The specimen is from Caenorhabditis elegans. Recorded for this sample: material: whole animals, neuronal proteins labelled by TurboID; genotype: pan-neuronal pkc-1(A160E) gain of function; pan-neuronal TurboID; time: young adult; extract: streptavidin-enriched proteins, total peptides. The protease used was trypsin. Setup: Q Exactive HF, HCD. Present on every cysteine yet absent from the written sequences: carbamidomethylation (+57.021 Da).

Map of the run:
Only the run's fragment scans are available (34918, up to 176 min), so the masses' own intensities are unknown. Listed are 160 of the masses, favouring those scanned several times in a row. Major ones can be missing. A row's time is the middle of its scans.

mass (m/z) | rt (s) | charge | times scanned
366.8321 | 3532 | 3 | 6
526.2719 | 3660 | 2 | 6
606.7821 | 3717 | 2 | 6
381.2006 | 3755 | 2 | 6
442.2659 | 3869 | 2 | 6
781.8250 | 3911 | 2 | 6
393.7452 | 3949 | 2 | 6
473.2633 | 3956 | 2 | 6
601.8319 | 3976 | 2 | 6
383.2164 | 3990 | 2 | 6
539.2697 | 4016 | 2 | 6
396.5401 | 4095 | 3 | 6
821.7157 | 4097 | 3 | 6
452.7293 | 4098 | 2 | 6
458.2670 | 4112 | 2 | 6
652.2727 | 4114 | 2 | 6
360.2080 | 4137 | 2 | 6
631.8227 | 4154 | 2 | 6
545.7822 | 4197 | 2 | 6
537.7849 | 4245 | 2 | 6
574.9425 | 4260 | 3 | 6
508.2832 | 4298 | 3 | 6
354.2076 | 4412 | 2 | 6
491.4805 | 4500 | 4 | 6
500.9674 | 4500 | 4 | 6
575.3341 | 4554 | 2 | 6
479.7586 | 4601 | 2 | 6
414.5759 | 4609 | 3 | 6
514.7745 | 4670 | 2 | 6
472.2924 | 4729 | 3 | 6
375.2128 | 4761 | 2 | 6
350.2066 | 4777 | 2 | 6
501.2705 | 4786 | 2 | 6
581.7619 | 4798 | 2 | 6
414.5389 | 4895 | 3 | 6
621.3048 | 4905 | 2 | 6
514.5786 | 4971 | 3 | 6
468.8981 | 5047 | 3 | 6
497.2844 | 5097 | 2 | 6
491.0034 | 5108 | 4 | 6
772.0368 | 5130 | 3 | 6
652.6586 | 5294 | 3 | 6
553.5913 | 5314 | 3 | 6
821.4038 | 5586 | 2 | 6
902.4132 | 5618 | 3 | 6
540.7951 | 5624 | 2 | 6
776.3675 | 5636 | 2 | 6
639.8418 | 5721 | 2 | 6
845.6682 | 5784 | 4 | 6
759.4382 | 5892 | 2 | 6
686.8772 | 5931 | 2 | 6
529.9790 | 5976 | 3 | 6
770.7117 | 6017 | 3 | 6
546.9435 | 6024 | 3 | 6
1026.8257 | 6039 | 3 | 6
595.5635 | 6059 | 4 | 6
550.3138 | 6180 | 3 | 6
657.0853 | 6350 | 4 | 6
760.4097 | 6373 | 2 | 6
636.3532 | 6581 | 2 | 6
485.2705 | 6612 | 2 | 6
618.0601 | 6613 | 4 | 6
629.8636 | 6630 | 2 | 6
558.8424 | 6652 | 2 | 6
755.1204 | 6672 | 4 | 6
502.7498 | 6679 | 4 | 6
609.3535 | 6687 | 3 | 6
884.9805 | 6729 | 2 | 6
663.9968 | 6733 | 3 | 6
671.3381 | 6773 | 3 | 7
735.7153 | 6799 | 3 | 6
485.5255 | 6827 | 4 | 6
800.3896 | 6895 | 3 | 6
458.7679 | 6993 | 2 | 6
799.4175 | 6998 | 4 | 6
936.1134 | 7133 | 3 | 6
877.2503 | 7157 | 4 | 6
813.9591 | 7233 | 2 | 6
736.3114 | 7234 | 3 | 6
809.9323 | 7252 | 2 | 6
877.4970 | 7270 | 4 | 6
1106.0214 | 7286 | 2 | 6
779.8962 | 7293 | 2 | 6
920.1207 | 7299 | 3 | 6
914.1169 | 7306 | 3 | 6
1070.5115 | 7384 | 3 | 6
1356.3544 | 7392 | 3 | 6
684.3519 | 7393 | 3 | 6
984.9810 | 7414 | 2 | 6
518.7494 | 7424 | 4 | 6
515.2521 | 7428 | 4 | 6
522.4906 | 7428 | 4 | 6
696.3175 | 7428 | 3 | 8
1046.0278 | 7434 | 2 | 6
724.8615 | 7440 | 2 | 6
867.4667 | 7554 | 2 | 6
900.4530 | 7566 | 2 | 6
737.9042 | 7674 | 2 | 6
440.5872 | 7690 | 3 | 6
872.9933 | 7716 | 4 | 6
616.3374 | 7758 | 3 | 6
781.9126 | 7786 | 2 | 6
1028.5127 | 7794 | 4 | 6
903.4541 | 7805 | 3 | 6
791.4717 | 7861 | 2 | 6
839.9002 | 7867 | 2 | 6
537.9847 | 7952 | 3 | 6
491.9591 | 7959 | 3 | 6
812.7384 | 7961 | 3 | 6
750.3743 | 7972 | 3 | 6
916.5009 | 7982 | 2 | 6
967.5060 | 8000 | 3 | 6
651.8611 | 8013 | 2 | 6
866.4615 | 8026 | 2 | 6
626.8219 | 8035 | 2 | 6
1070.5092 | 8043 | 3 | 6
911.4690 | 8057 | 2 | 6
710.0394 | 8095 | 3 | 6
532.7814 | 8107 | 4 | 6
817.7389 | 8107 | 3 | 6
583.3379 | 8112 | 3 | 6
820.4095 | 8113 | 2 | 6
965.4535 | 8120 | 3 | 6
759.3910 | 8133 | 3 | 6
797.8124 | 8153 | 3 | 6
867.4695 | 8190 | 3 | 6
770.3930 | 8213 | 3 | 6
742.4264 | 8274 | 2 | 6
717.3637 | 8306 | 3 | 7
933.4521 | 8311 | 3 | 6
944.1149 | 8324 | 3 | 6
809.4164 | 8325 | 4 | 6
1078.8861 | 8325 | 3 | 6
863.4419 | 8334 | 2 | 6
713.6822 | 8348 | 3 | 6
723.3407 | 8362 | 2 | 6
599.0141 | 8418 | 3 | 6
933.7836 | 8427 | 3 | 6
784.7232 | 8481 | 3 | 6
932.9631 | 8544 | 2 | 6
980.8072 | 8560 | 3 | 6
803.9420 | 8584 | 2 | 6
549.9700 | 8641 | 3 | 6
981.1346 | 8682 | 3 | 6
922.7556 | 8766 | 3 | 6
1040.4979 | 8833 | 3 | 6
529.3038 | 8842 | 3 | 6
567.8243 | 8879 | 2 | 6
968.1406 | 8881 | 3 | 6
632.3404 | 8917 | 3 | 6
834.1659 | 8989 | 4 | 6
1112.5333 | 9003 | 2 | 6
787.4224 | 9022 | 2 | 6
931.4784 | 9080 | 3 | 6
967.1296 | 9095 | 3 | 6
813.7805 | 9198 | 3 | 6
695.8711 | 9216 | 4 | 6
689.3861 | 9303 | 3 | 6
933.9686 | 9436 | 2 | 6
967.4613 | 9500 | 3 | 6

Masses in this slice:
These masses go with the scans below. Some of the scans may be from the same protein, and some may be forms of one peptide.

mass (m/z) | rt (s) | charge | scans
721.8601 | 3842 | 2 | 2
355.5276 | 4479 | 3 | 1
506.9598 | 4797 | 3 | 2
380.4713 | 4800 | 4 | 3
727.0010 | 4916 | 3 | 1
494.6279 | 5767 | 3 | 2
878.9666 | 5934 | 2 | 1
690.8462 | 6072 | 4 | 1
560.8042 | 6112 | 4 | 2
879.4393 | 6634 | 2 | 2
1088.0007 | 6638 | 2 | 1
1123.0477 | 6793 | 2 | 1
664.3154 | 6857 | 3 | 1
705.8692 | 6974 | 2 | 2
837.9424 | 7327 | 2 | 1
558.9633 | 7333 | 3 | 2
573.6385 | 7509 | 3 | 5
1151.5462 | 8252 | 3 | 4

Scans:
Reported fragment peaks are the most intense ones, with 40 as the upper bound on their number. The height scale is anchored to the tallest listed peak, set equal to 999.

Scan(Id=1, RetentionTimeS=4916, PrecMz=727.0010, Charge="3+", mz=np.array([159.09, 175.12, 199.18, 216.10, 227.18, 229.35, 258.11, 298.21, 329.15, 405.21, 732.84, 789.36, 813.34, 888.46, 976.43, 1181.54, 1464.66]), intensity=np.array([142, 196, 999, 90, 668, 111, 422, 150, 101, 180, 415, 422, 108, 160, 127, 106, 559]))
Peak assignments: {"175.12": "y1", "199.18": "a2", "227.18": "b2", "258.11": "int(EQ)", "298.21": "b3", "329.15": "int(AADA)", "405.21": "y3", "732.84": "y12^2", "1181.54": "y9", "1464.66": "y12"}
Matches:
1. LLAADACPADEQEKFDTER (prob. 0.90)

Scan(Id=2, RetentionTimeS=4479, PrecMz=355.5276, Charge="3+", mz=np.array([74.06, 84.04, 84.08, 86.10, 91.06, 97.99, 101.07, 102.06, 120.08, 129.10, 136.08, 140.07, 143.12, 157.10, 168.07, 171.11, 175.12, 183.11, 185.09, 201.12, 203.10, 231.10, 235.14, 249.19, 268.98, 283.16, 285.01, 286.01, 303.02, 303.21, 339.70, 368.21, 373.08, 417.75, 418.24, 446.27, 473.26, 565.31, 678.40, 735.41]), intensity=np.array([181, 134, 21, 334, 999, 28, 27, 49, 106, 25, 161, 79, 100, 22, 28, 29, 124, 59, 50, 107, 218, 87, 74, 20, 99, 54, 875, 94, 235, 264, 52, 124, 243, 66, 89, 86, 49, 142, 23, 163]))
Peak assignments: {"74.06": "a1", "84.04": "imm. E-18", "84.08": "imm. K-17", "86.10": "imm. L/I", "102.06": "imm. E", "120.08": "imm. F", "175.12": "y1", "203.10": "a2", "231.10": "b2", "283.16": "y4^2", "303.21": "y2", "339.70": "y5^2", "368.21": "y6^2", "417.75": "y7^2", "418.24": "y3", "473.26": "y8-18^2", "565.31": "y4", "678.40": "y5", "735.41": "y6"}
Matches:
1. TEVGLFDKR (prob. 0.99)

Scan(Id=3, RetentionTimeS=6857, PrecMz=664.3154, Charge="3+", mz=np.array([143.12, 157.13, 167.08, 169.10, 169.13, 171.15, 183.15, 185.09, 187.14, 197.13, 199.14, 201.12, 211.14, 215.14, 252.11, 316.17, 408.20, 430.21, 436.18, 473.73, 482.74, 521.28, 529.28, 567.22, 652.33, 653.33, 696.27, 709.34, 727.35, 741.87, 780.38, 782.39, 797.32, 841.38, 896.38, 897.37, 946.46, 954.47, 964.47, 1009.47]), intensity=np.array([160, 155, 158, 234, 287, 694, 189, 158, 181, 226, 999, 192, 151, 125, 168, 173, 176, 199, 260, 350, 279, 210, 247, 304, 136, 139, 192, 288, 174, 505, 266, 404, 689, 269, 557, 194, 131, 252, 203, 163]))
Peak assignments: {"252.11": "b2", "408.20": "b4", "436.18": "y3", "482.74": "b10-18^2", "521.28": "b5", "567.22": "y4", "696.27": "y5", "709.34": "b7", "780.38": "b8", "797.32": "y6", "896.38": "y7", "964.47": "b10-18", "1009.47": "y8"}
Matches:
1. NHGVLMGATTLVTEMCEK (prob. 0.99)

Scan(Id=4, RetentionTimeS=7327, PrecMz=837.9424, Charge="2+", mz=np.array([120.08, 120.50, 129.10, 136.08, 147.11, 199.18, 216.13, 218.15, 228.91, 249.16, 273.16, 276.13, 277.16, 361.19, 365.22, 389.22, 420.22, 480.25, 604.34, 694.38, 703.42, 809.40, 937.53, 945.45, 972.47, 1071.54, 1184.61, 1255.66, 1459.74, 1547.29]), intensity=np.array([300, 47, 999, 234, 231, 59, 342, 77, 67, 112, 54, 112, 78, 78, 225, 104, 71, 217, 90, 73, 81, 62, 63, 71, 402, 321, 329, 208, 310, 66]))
Peak assignments: {"120.08": "imm. F", "129.10": "y1-18", "136.08": "imm. Y", "147.11": "y1", "216.13": "b2", "218.15": "y2", "273.16": "b3", "276.13": "int(GFA)", "365.22": "y3", "389.22": "int(GFAL)", "420.22": "b4", "480.25": "y4", "604.34": "b6", "694.38": "y6", "703.42": "b7", "809.40": "y7", "972.47": "y8", "1071.54": "y9", "1184.61": "y10", "1255.66": "y11", "1459.74": "y13"}
Matches:
1. SKGFALVYDTIDFAK (prob. 0.99)

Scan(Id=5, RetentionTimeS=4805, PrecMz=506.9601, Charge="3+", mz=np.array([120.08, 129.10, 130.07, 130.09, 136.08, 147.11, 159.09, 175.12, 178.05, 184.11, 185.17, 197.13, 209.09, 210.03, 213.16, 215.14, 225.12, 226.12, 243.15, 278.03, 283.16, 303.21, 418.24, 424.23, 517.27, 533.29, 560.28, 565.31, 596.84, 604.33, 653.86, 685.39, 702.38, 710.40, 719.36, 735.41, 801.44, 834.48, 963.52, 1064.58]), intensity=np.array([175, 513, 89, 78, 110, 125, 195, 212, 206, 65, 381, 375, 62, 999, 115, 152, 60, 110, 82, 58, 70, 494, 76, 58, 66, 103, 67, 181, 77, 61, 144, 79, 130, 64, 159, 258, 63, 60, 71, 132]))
Relative to scan 2, this peptide measures about 454.30 Da heavier. Shared peaks include that scan's y1, y2, y3, y4, y4^2 and y6. Shifted by that mass: that scan's b2 to 685.39 (b6 here).
Peak assignments: {"120.08": "imm. F", "175.12": "y1", "185.17": "a2", "213.16": "b2", "283.16": "y4^2", "303.21": "y2", "418.24": "y3", "565.31": "y4", "596.84": "y10^2", "653.86": "y11^2", "685.39": "b6", "710.40": "y12^2", "735.41": "y6", "834.48": "y7", "963.52": "y8", "1064.58": "y9"}
Matches:
1. VLNKTEVGLFDKR (prob. 0.99)

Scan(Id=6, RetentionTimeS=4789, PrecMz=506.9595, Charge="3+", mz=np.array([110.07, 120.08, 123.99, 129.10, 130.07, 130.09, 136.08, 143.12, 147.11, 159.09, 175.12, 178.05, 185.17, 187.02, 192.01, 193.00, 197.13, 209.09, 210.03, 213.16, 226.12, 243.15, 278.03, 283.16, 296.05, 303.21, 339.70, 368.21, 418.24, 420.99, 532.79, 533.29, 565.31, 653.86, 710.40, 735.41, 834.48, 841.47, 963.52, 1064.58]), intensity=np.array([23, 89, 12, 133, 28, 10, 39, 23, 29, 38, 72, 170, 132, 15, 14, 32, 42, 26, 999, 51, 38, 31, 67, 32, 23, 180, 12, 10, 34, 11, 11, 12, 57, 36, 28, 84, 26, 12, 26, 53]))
Same precursor as scan 5 and at about the same time. Shared peaks include that scan's y4, y4^2, y6, y7, y8, y9, y11^2 and y12^2.
Peak assignments: {"120.08": "imm. F", "175.12": "y1", "185.17": "a2", "213.16": "b2", "283.16": "y4^2", "303.21": "y2", "339.70": "y5^2", "368.21": "y6^2", "418.24": "y3", "532.79": "y9^2", "533.29": "y9^2 isotope", "565.31": "y4", "653.86": "y11^2", "710.40": "y12^2", "735.41": "y6", "834.48": "y7", "841.47": "b8", "963.52": "y8", "1064.58": "y9"}
Matches:
1. VLNKTEVGLFDKR (prob. 0.99)

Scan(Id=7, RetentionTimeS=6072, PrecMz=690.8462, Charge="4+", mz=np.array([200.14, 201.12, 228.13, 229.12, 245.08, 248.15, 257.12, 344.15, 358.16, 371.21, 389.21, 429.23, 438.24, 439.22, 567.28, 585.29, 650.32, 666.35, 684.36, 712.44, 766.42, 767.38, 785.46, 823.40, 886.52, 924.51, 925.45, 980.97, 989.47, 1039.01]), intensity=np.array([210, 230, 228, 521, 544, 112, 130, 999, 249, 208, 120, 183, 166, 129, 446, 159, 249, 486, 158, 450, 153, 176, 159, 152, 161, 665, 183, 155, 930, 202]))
Peak assignments: {"200.14": "a2", "201.12": "int(LD-28)", "228.13": "b2", "229.12": "int(LD)", "245.08": "int(DE)", "344.15": "int(DEV)", "358.16": "int(LDE)", "371.21": "y3-18", "389.21": "y3", "438.24": "b4-18", "439.22": "b4-17", "567.28": "b5-18", "585.29": "b5", "666.35": "b6-18", "684.36": "b6", "767.38": "y12^2", "925.45": "y15^2", "980.97": "y17-17^2", "989.47": "y17^2", "1039.01": "y18^2"}
Matches:
1. QVLDEVVGASTQYTHKDSVQWNQK (prob. 0.90)

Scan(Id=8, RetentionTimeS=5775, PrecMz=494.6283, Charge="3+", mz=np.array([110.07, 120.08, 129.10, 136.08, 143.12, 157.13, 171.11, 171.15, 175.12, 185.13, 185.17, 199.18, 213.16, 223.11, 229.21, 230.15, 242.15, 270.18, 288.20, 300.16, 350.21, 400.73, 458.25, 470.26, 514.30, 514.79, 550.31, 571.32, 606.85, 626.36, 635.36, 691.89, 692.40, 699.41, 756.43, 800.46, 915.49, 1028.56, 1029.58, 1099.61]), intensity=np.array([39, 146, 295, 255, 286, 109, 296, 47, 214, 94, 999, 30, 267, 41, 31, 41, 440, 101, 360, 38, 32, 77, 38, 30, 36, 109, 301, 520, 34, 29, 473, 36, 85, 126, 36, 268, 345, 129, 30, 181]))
Peak assignments: {"143.12": "int(IG-28)", "157.13": "int(IA-28)", "171.11": "int(IG)", "175.12": "y1", "185.13": "int(IA)", "185.17": "a2", "213.16": "b2", "230.15": "int(TK)", "242.15": "int(GIA)", "270.18": "b3", "288.20": "y2", "300.16": "int(ALD)", "350.21": "y6^2", "400.73": "y7^2", "458.25": "y8^2", "514.30": "y4", "514.79": "y9^2", "550.31": "y10^2", "571.32": "y5", "606.85": "y11^2", "626.36": "y12-18^2", "635.36": "y12^2", "699.41": "y6", "800.46": "y7", "915.49": "y8", "1028.56": "y9", "1099.61": "y10"}
Matches:
1. VIGIALDTKGPEIR (prob. 0.99)

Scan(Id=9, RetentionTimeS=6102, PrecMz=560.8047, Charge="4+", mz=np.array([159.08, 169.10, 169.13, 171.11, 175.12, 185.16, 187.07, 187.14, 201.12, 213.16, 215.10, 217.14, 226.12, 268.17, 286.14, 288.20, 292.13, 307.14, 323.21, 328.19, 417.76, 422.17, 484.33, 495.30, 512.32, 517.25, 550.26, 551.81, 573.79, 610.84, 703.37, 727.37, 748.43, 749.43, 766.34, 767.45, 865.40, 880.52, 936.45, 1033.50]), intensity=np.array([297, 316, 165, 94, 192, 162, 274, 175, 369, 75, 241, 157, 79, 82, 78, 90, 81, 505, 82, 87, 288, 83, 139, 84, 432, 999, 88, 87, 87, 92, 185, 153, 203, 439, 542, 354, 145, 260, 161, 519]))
Peak assignments: {"159.08": "int(GT)", "169.10": "b2-17", "171.11": "int(AV)", "185.16": "int(IV-28)", "213.16": "int(IV)", "215.10": "int(VD)", "268.17": "b3-17", "307.14": "y2", "328.19": "int(IVD)", "422.17": "y3", "484.33": "a5", "495.30": "b5-17", "512.32": "b5", "517.25": "y9^2", "550.26": "y4", "573.79": "y10^2", "749.43": "b8-18", "766.34": "y6", "767.45": "b8", "865.40": "y7", "880.52": "b9", "936.45": "y8", "1033.50": "y9"}
Matches:
1. KGVNLPGTIVDLPAVSEKDCK (prob. 0.99)

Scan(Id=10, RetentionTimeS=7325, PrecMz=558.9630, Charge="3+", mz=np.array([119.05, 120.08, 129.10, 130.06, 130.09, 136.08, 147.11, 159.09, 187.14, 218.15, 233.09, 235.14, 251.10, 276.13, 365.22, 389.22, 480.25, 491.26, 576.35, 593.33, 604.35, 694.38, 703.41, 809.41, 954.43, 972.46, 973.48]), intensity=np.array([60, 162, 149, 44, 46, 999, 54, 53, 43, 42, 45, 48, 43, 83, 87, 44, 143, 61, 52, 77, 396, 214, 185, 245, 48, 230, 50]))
Same neutral mass as scan 4, at another charge and at about the same time. The peaks in common include that scan's b7, y1, y2, y3, y4, y6, y7 and y8.
Peak assignments: {"120.08": "imm. F", "129.10": "y1-18", "130.09": "y1-17", "136.08": "imm. Y", "147.11": "y1", "218.15": "y2", "276.13": "int(GFA)", "365.22": "y3", "389.22": "int(GFAL)", "480.25": "y4", "491.26": "b5", "576.35": "a6", "593.33": "y5", "604.35": "b6", "694.38": "y6", "703.41": "b7", "809.41": "y7", "972.46": "y8"}
Matches:
1. SKGFALVYDTIDFAK (prob. 0.99)

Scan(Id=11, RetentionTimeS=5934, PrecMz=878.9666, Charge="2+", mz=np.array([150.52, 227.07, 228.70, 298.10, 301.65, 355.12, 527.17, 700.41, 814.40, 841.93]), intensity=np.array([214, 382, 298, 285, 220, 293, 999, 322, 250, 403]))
Peak assignments: {"700.41": "y6", "814.40": "b7"}
Matches:
1. NVVVECLKDPDISIR (prob. 0.60)

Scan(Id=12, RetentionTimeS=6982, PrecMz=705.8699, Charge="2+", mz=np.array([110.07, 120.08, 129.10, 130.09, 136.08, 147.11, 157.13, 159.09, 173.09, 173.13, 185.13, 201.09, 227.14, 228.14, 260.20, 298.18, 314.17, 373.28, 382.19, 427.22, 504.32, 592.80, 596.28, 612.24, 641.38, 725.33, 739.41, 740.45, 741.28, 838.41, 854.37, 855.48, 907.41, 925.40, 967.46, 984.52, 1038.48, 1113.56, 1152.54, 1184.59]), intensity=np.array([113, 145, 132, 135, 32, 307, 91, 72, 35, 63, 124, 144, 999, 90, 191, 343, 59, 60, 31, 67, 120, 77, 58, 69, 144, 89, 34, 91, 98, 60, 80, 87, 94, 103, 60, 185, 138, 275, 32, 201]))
Peak assignments: {"110.07": "imm. H", "129.10": "y1-18", "130.09": "y1-17", "147.11": "y1", "157.13": "int(LA-28)", "173.09": "int(AE-28)", "185.13": "int(LA)", "201.09": "int(AE)", "227.14": "b2", "260.20": "y2", "298.18": "b3", "314.17": "int(LAE)", "373.28": "y3", "382.19": "int(HMI)", "427.22": "b4", "504.32": "y4", "592.80": "y10^2", "641.38": "y5", "740.45": "y6", "855.48": "y7", "907.41": "b8", "984.52": "y8", "1113.56": "y9", "1184.59": "y10"}
Matches:
1. [Acetyl]-ALAEEDVHMIIK (prob. 0.99)

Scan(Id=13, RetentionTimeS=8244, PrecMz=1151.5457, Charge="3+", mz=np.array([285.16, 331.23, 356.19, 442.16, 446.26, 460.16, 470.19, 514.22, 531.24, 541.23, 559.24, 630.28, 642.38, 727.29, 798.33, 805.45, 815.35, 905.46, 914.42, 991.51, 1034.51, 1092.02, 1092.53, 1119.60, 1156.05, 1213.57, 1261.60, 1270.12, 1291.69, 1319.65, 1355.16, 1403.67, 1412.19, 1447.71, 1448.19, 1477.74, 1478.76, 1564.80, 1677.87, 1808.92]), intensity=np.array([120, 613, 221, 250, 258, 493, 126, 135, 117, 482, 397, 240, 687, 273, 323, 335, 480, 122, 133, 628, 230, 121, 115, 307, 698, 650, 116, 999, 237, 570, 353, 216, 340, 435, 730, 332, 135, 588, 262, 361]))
Peak assignments: {"285.16": "int(VAN)", "331.23": "y3", "356.19": "int(VANA)", "442.16": "b5-18", "446.26": "y4", "460.16": "b5", "541.23": "b6-18", "559.24": "b6", "630.28": "b7", "642.38": "y6", "727.29": "b8-17", "798.33": "b9-17", "805.45": "y7", "815.35": "b9", "914.42": "b10", "991.51": "y9", "1034.51": "y19^2", "1092.02": "y20^2", "1119.60": "y10", "1156.05": "y22^2", "1213.57": "y23^2", "1261.60": "y24-17^2", "1270.12": "y24^2", "1291.69": "y12", "1319.65": "y25^2", "1355.16": "y26^2", "1403.67": "y27-17^2", "1412.19": "y27^2", "1447.71": "y28^2", "1477.74": "y14", "1564.80": "y15", "1677.87": "y16", "1808.92": "y17"}
Matches:
1. AEGSDVANAVLDGADCVMLSGETAKGEYPVDALK (prob. 0.99)

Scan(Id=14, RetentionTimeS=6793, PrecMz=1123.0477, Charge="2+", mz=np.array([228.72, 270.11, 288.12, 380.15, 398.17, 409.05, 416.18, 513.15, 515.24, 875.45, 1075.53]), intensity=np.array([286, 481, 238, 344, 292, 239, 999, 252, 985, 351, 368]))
Peak assignments: {"270.11": "b3-18", "288.12": "b3", "398.17": "b4-18", "416.18": "b4", "515.24": "b5", "875.45": "y8", "1075.53": "y10"}
Matches:
1. [Acetyl]-ASSQVQDVELAEAGDTINEVK (prob. 0.90)

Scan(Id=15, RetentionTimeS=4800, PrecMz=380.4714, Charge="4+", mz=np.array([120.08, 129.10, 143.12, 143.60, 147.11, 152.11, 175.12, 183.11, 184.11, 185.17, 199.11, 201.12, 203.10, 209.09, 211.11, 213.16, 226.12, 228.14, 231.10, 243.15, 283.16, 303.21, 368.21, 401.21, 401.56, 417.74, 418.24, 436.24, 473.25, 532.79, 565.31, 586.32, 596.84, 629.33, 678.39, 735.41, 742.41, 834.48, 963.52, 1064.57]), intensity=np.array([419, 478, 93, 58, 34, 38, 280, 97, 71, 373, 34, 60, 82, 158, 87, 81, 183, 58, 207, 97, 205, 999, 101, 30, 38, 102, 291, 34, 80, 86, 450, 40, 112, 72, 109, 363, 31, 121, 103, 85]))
Same neutral mass as scan 6, at another charge and at about the same time. Shared peaks include scan 6's y4, y4^2, y6, y6^2, y7, y8, y9 and y9^2.
Peak assignments: {"120.08": "imm. F", "143.60": "y2-17^2", "152.11": "y2^2", "175.12": "y1", "185.17": "a2", "203.10": "int(TE-28)", "213.16": "b2", "228.14": "int(LN)", "231.10": "int(TE)", "243.15": "int(NK)", "283.16": "y4^2", "303.21": "y2", "368.21": "y6^2", "401.21": "y3-17", "417.74": "y7^2", "418.24": "y3", "436.24": "y11^3", "532.79": "y9^2", "565.31": "y4", "596.84": "y10^2", "678.39": "y5", "735.41": "y6", "834.48": "y7", "963.52": "y8", "1064.57": "y9"}
Matches:
1. VLNKTEVGLFDKR (prob. 0.99)

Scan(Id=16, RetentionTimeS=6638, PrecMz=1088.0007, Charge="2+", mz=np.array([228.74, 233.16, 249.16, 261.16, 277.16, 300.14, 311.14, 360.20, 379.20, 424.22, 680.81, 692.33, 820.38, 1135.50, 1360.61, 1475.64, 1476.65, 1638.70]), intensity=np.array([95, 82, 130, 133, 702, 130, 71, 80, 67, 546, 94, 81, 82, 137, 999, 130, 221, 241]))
Peak assignments: {"233.16": "int(FL-28)", "249.16": "a2", "261.16": "int(FL)", "277.16": "b2", "311.14": "int(YF)", "360.20": "y3", "424.22": "b3", "680.81": "y13^2", "692.33": "y7", "820.38": "y8", "1135.50": "y11", "1360.61": "y13", "1475.64": "y14", "1476.65": "y14 isotope", "1638.70": "y15"}
Matches:
1. LYFLYDPQADEQSGTSGQR (prob. 0.99)

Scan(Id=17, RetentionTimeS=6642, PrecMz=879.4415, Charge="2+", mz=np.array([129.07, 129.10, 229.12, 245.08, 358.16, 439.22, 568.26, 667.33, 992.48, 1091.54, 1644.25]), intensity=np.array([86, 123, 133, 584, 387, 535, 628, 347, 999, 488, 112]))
Peak assignments: {"129.07": "int(GA)", "129.10": "y1-18", "229.12": "int(LD)", "245.08": "int(DE)", "358.16": "int(LDE)", "439.22": "b4", "568.26": "b5", "667.33": "b6", "992.48": "y9", "1091.54": "y10"}
Matches:
1. [Gln->pyro-Glu]-QVLDEVVGASTQYTHK (prob. 0.90)

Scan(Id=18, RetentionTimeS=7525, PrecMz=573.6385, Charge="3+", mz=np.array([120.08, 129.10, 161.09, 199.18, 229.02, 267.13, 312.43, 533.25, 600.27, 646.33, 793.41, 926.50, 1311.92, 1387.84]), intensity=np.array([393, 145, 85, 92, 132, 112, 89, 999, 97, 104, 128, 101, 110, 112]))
Peak assignments: {"120.08": "imm. F", "267.13": "y4^2", "533.25": "y4", "600.27": "int(PELME)", "646.33": "y5", "926.50": "b8"}
Matches:
1. KVPELMEVFIPCTR (prob. 0.60)

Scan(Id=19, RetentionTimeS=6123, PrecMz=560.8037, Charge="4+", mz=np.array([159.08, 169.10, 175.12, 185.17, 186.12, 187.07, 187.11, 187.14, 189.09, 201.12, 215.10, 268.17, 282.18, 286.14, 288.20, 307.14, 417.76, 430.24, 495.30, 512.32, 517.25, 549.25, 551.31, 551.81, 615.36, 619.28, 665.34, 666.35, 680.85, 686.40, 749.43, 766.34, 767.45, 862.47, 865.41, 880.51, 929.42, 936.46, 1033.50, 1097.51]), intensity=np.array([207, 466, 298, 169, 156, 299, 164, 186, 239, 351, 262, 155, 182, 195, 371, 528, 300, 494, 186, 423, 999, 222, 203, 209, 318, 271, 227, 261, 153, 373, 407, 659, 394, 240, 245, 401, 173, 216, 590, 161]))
The same precursor as scan 9 and at about the same time. Shared peaks include scan 9's b5, b8, y2, y6, y7, y8, y9 and y9^2.
Peak assignments: {"159.08": "int(GT)", "169.10": "b2-17", "186.12": "b2", "187.11": "int(VS)", "215.10": "int(VD)", "268.17": "b3-17", "282.18": "int(LPA)", "307.14": "y2", "495.30": "b5-17", "512.32": "b5", "517.25": "y9^2", "680.85": "y12^2", "749.43": "b8-18", "766.34": "y6", "767.45": "b8", "865.41": "y7", "936.46": "y8", "1033.50": "y9"}
Matches:
1. KGVNLPGTIVDLPAVSEKDCK (prob. 0.90)

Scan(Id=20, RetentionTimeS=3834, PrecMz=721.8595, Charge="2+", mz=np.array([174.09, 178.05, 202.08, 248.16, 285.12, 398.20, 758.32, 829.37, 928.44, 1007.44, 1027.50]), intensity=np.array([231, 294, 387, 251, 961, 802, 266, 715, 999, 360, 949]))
Peak assignments: {"248.16": "y2", "398.20": "b3-18", "1027.50": "y9"}
Matches:
1. CRVMTTGIFETK (prob. 0.55)

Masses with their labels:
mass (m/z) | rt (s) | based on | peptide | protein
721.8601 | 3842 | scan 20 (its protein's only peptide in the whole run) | CRVMTTGIFETK (uncertain) | gsa-1, if the peptide is right (rests on one peptide)
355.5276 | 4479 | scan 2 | TEVGLFDKR | R53.4
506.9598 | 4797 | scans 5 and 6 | VLNKTEVGLFDKR | R53.4
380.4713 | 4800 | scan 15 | VLNKTEVGLFDKR | R53.4
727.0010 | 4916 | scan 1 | LLAADACPADEQEKFDTER | mig-6
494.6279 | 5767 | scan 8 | VIGIALDTKGPEIR | pyk-1
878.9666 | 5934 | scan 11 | NVVVECLKDPDISIR (uncertain) | apg-1, if the peptide is right
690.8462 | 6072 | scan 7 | QVLDEVVGASTQYTHKDSVQWNQK | dylt-1
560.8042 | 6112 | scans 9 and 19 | KGVNLPGTIVDLPAVSEKDCK | pyk-1
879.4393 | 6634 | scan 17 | [Gln->pyro-Glu]-QVLDEVVGASTQYTHK | dylt-1
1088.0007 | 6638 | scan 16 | LYFLYDPQADEQSGTSGQR | Protein Skeletor (Q93535)
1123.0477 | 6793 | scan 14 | [Acetyl]-ASSQVQDVELAEAGDTINEVK | pyk-1
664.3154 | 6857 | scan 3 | NHGVLMGATTLVTEMCEK | apg-1
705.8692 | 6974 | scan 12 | [Acetyl]-ALAEEDVHMIIK | dylt-1
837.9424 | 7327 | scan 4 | SKGFALVYDTIDFAK | rps-24
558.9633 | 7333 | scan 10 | SKGFALVYDTIDFAK | rps-24
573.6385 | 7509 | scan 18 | KVPELMEVFIPCTR (uncertain) | apg-1, if the peptide is right
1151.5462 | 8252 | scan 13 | AEGSDVANAVLDGADCVMLSGETAKGEYPVDALK | pyk-1

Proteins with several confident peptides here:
- Scans 2, 5, 6 and 15: 2 peptides of Putative ATP synthase subunit f, mitochondrial (R53.4, Q22021). These scans cover residues 40-52 of its 153 residues.
- Scans 7, 12 and 17: 3 peptides of DYnein Light chain (Tctex type) (dylt-1, Q19416). These scans cover residues 2-37 of its 106 residues.
- Scans 8, 9, 13, 14 and 19: 4 peptides of Pyruvate kinase (pyk-1, O17836). These scans cover residues 2-22, 138-151, 238-258 and 374-407 of its 562 residues.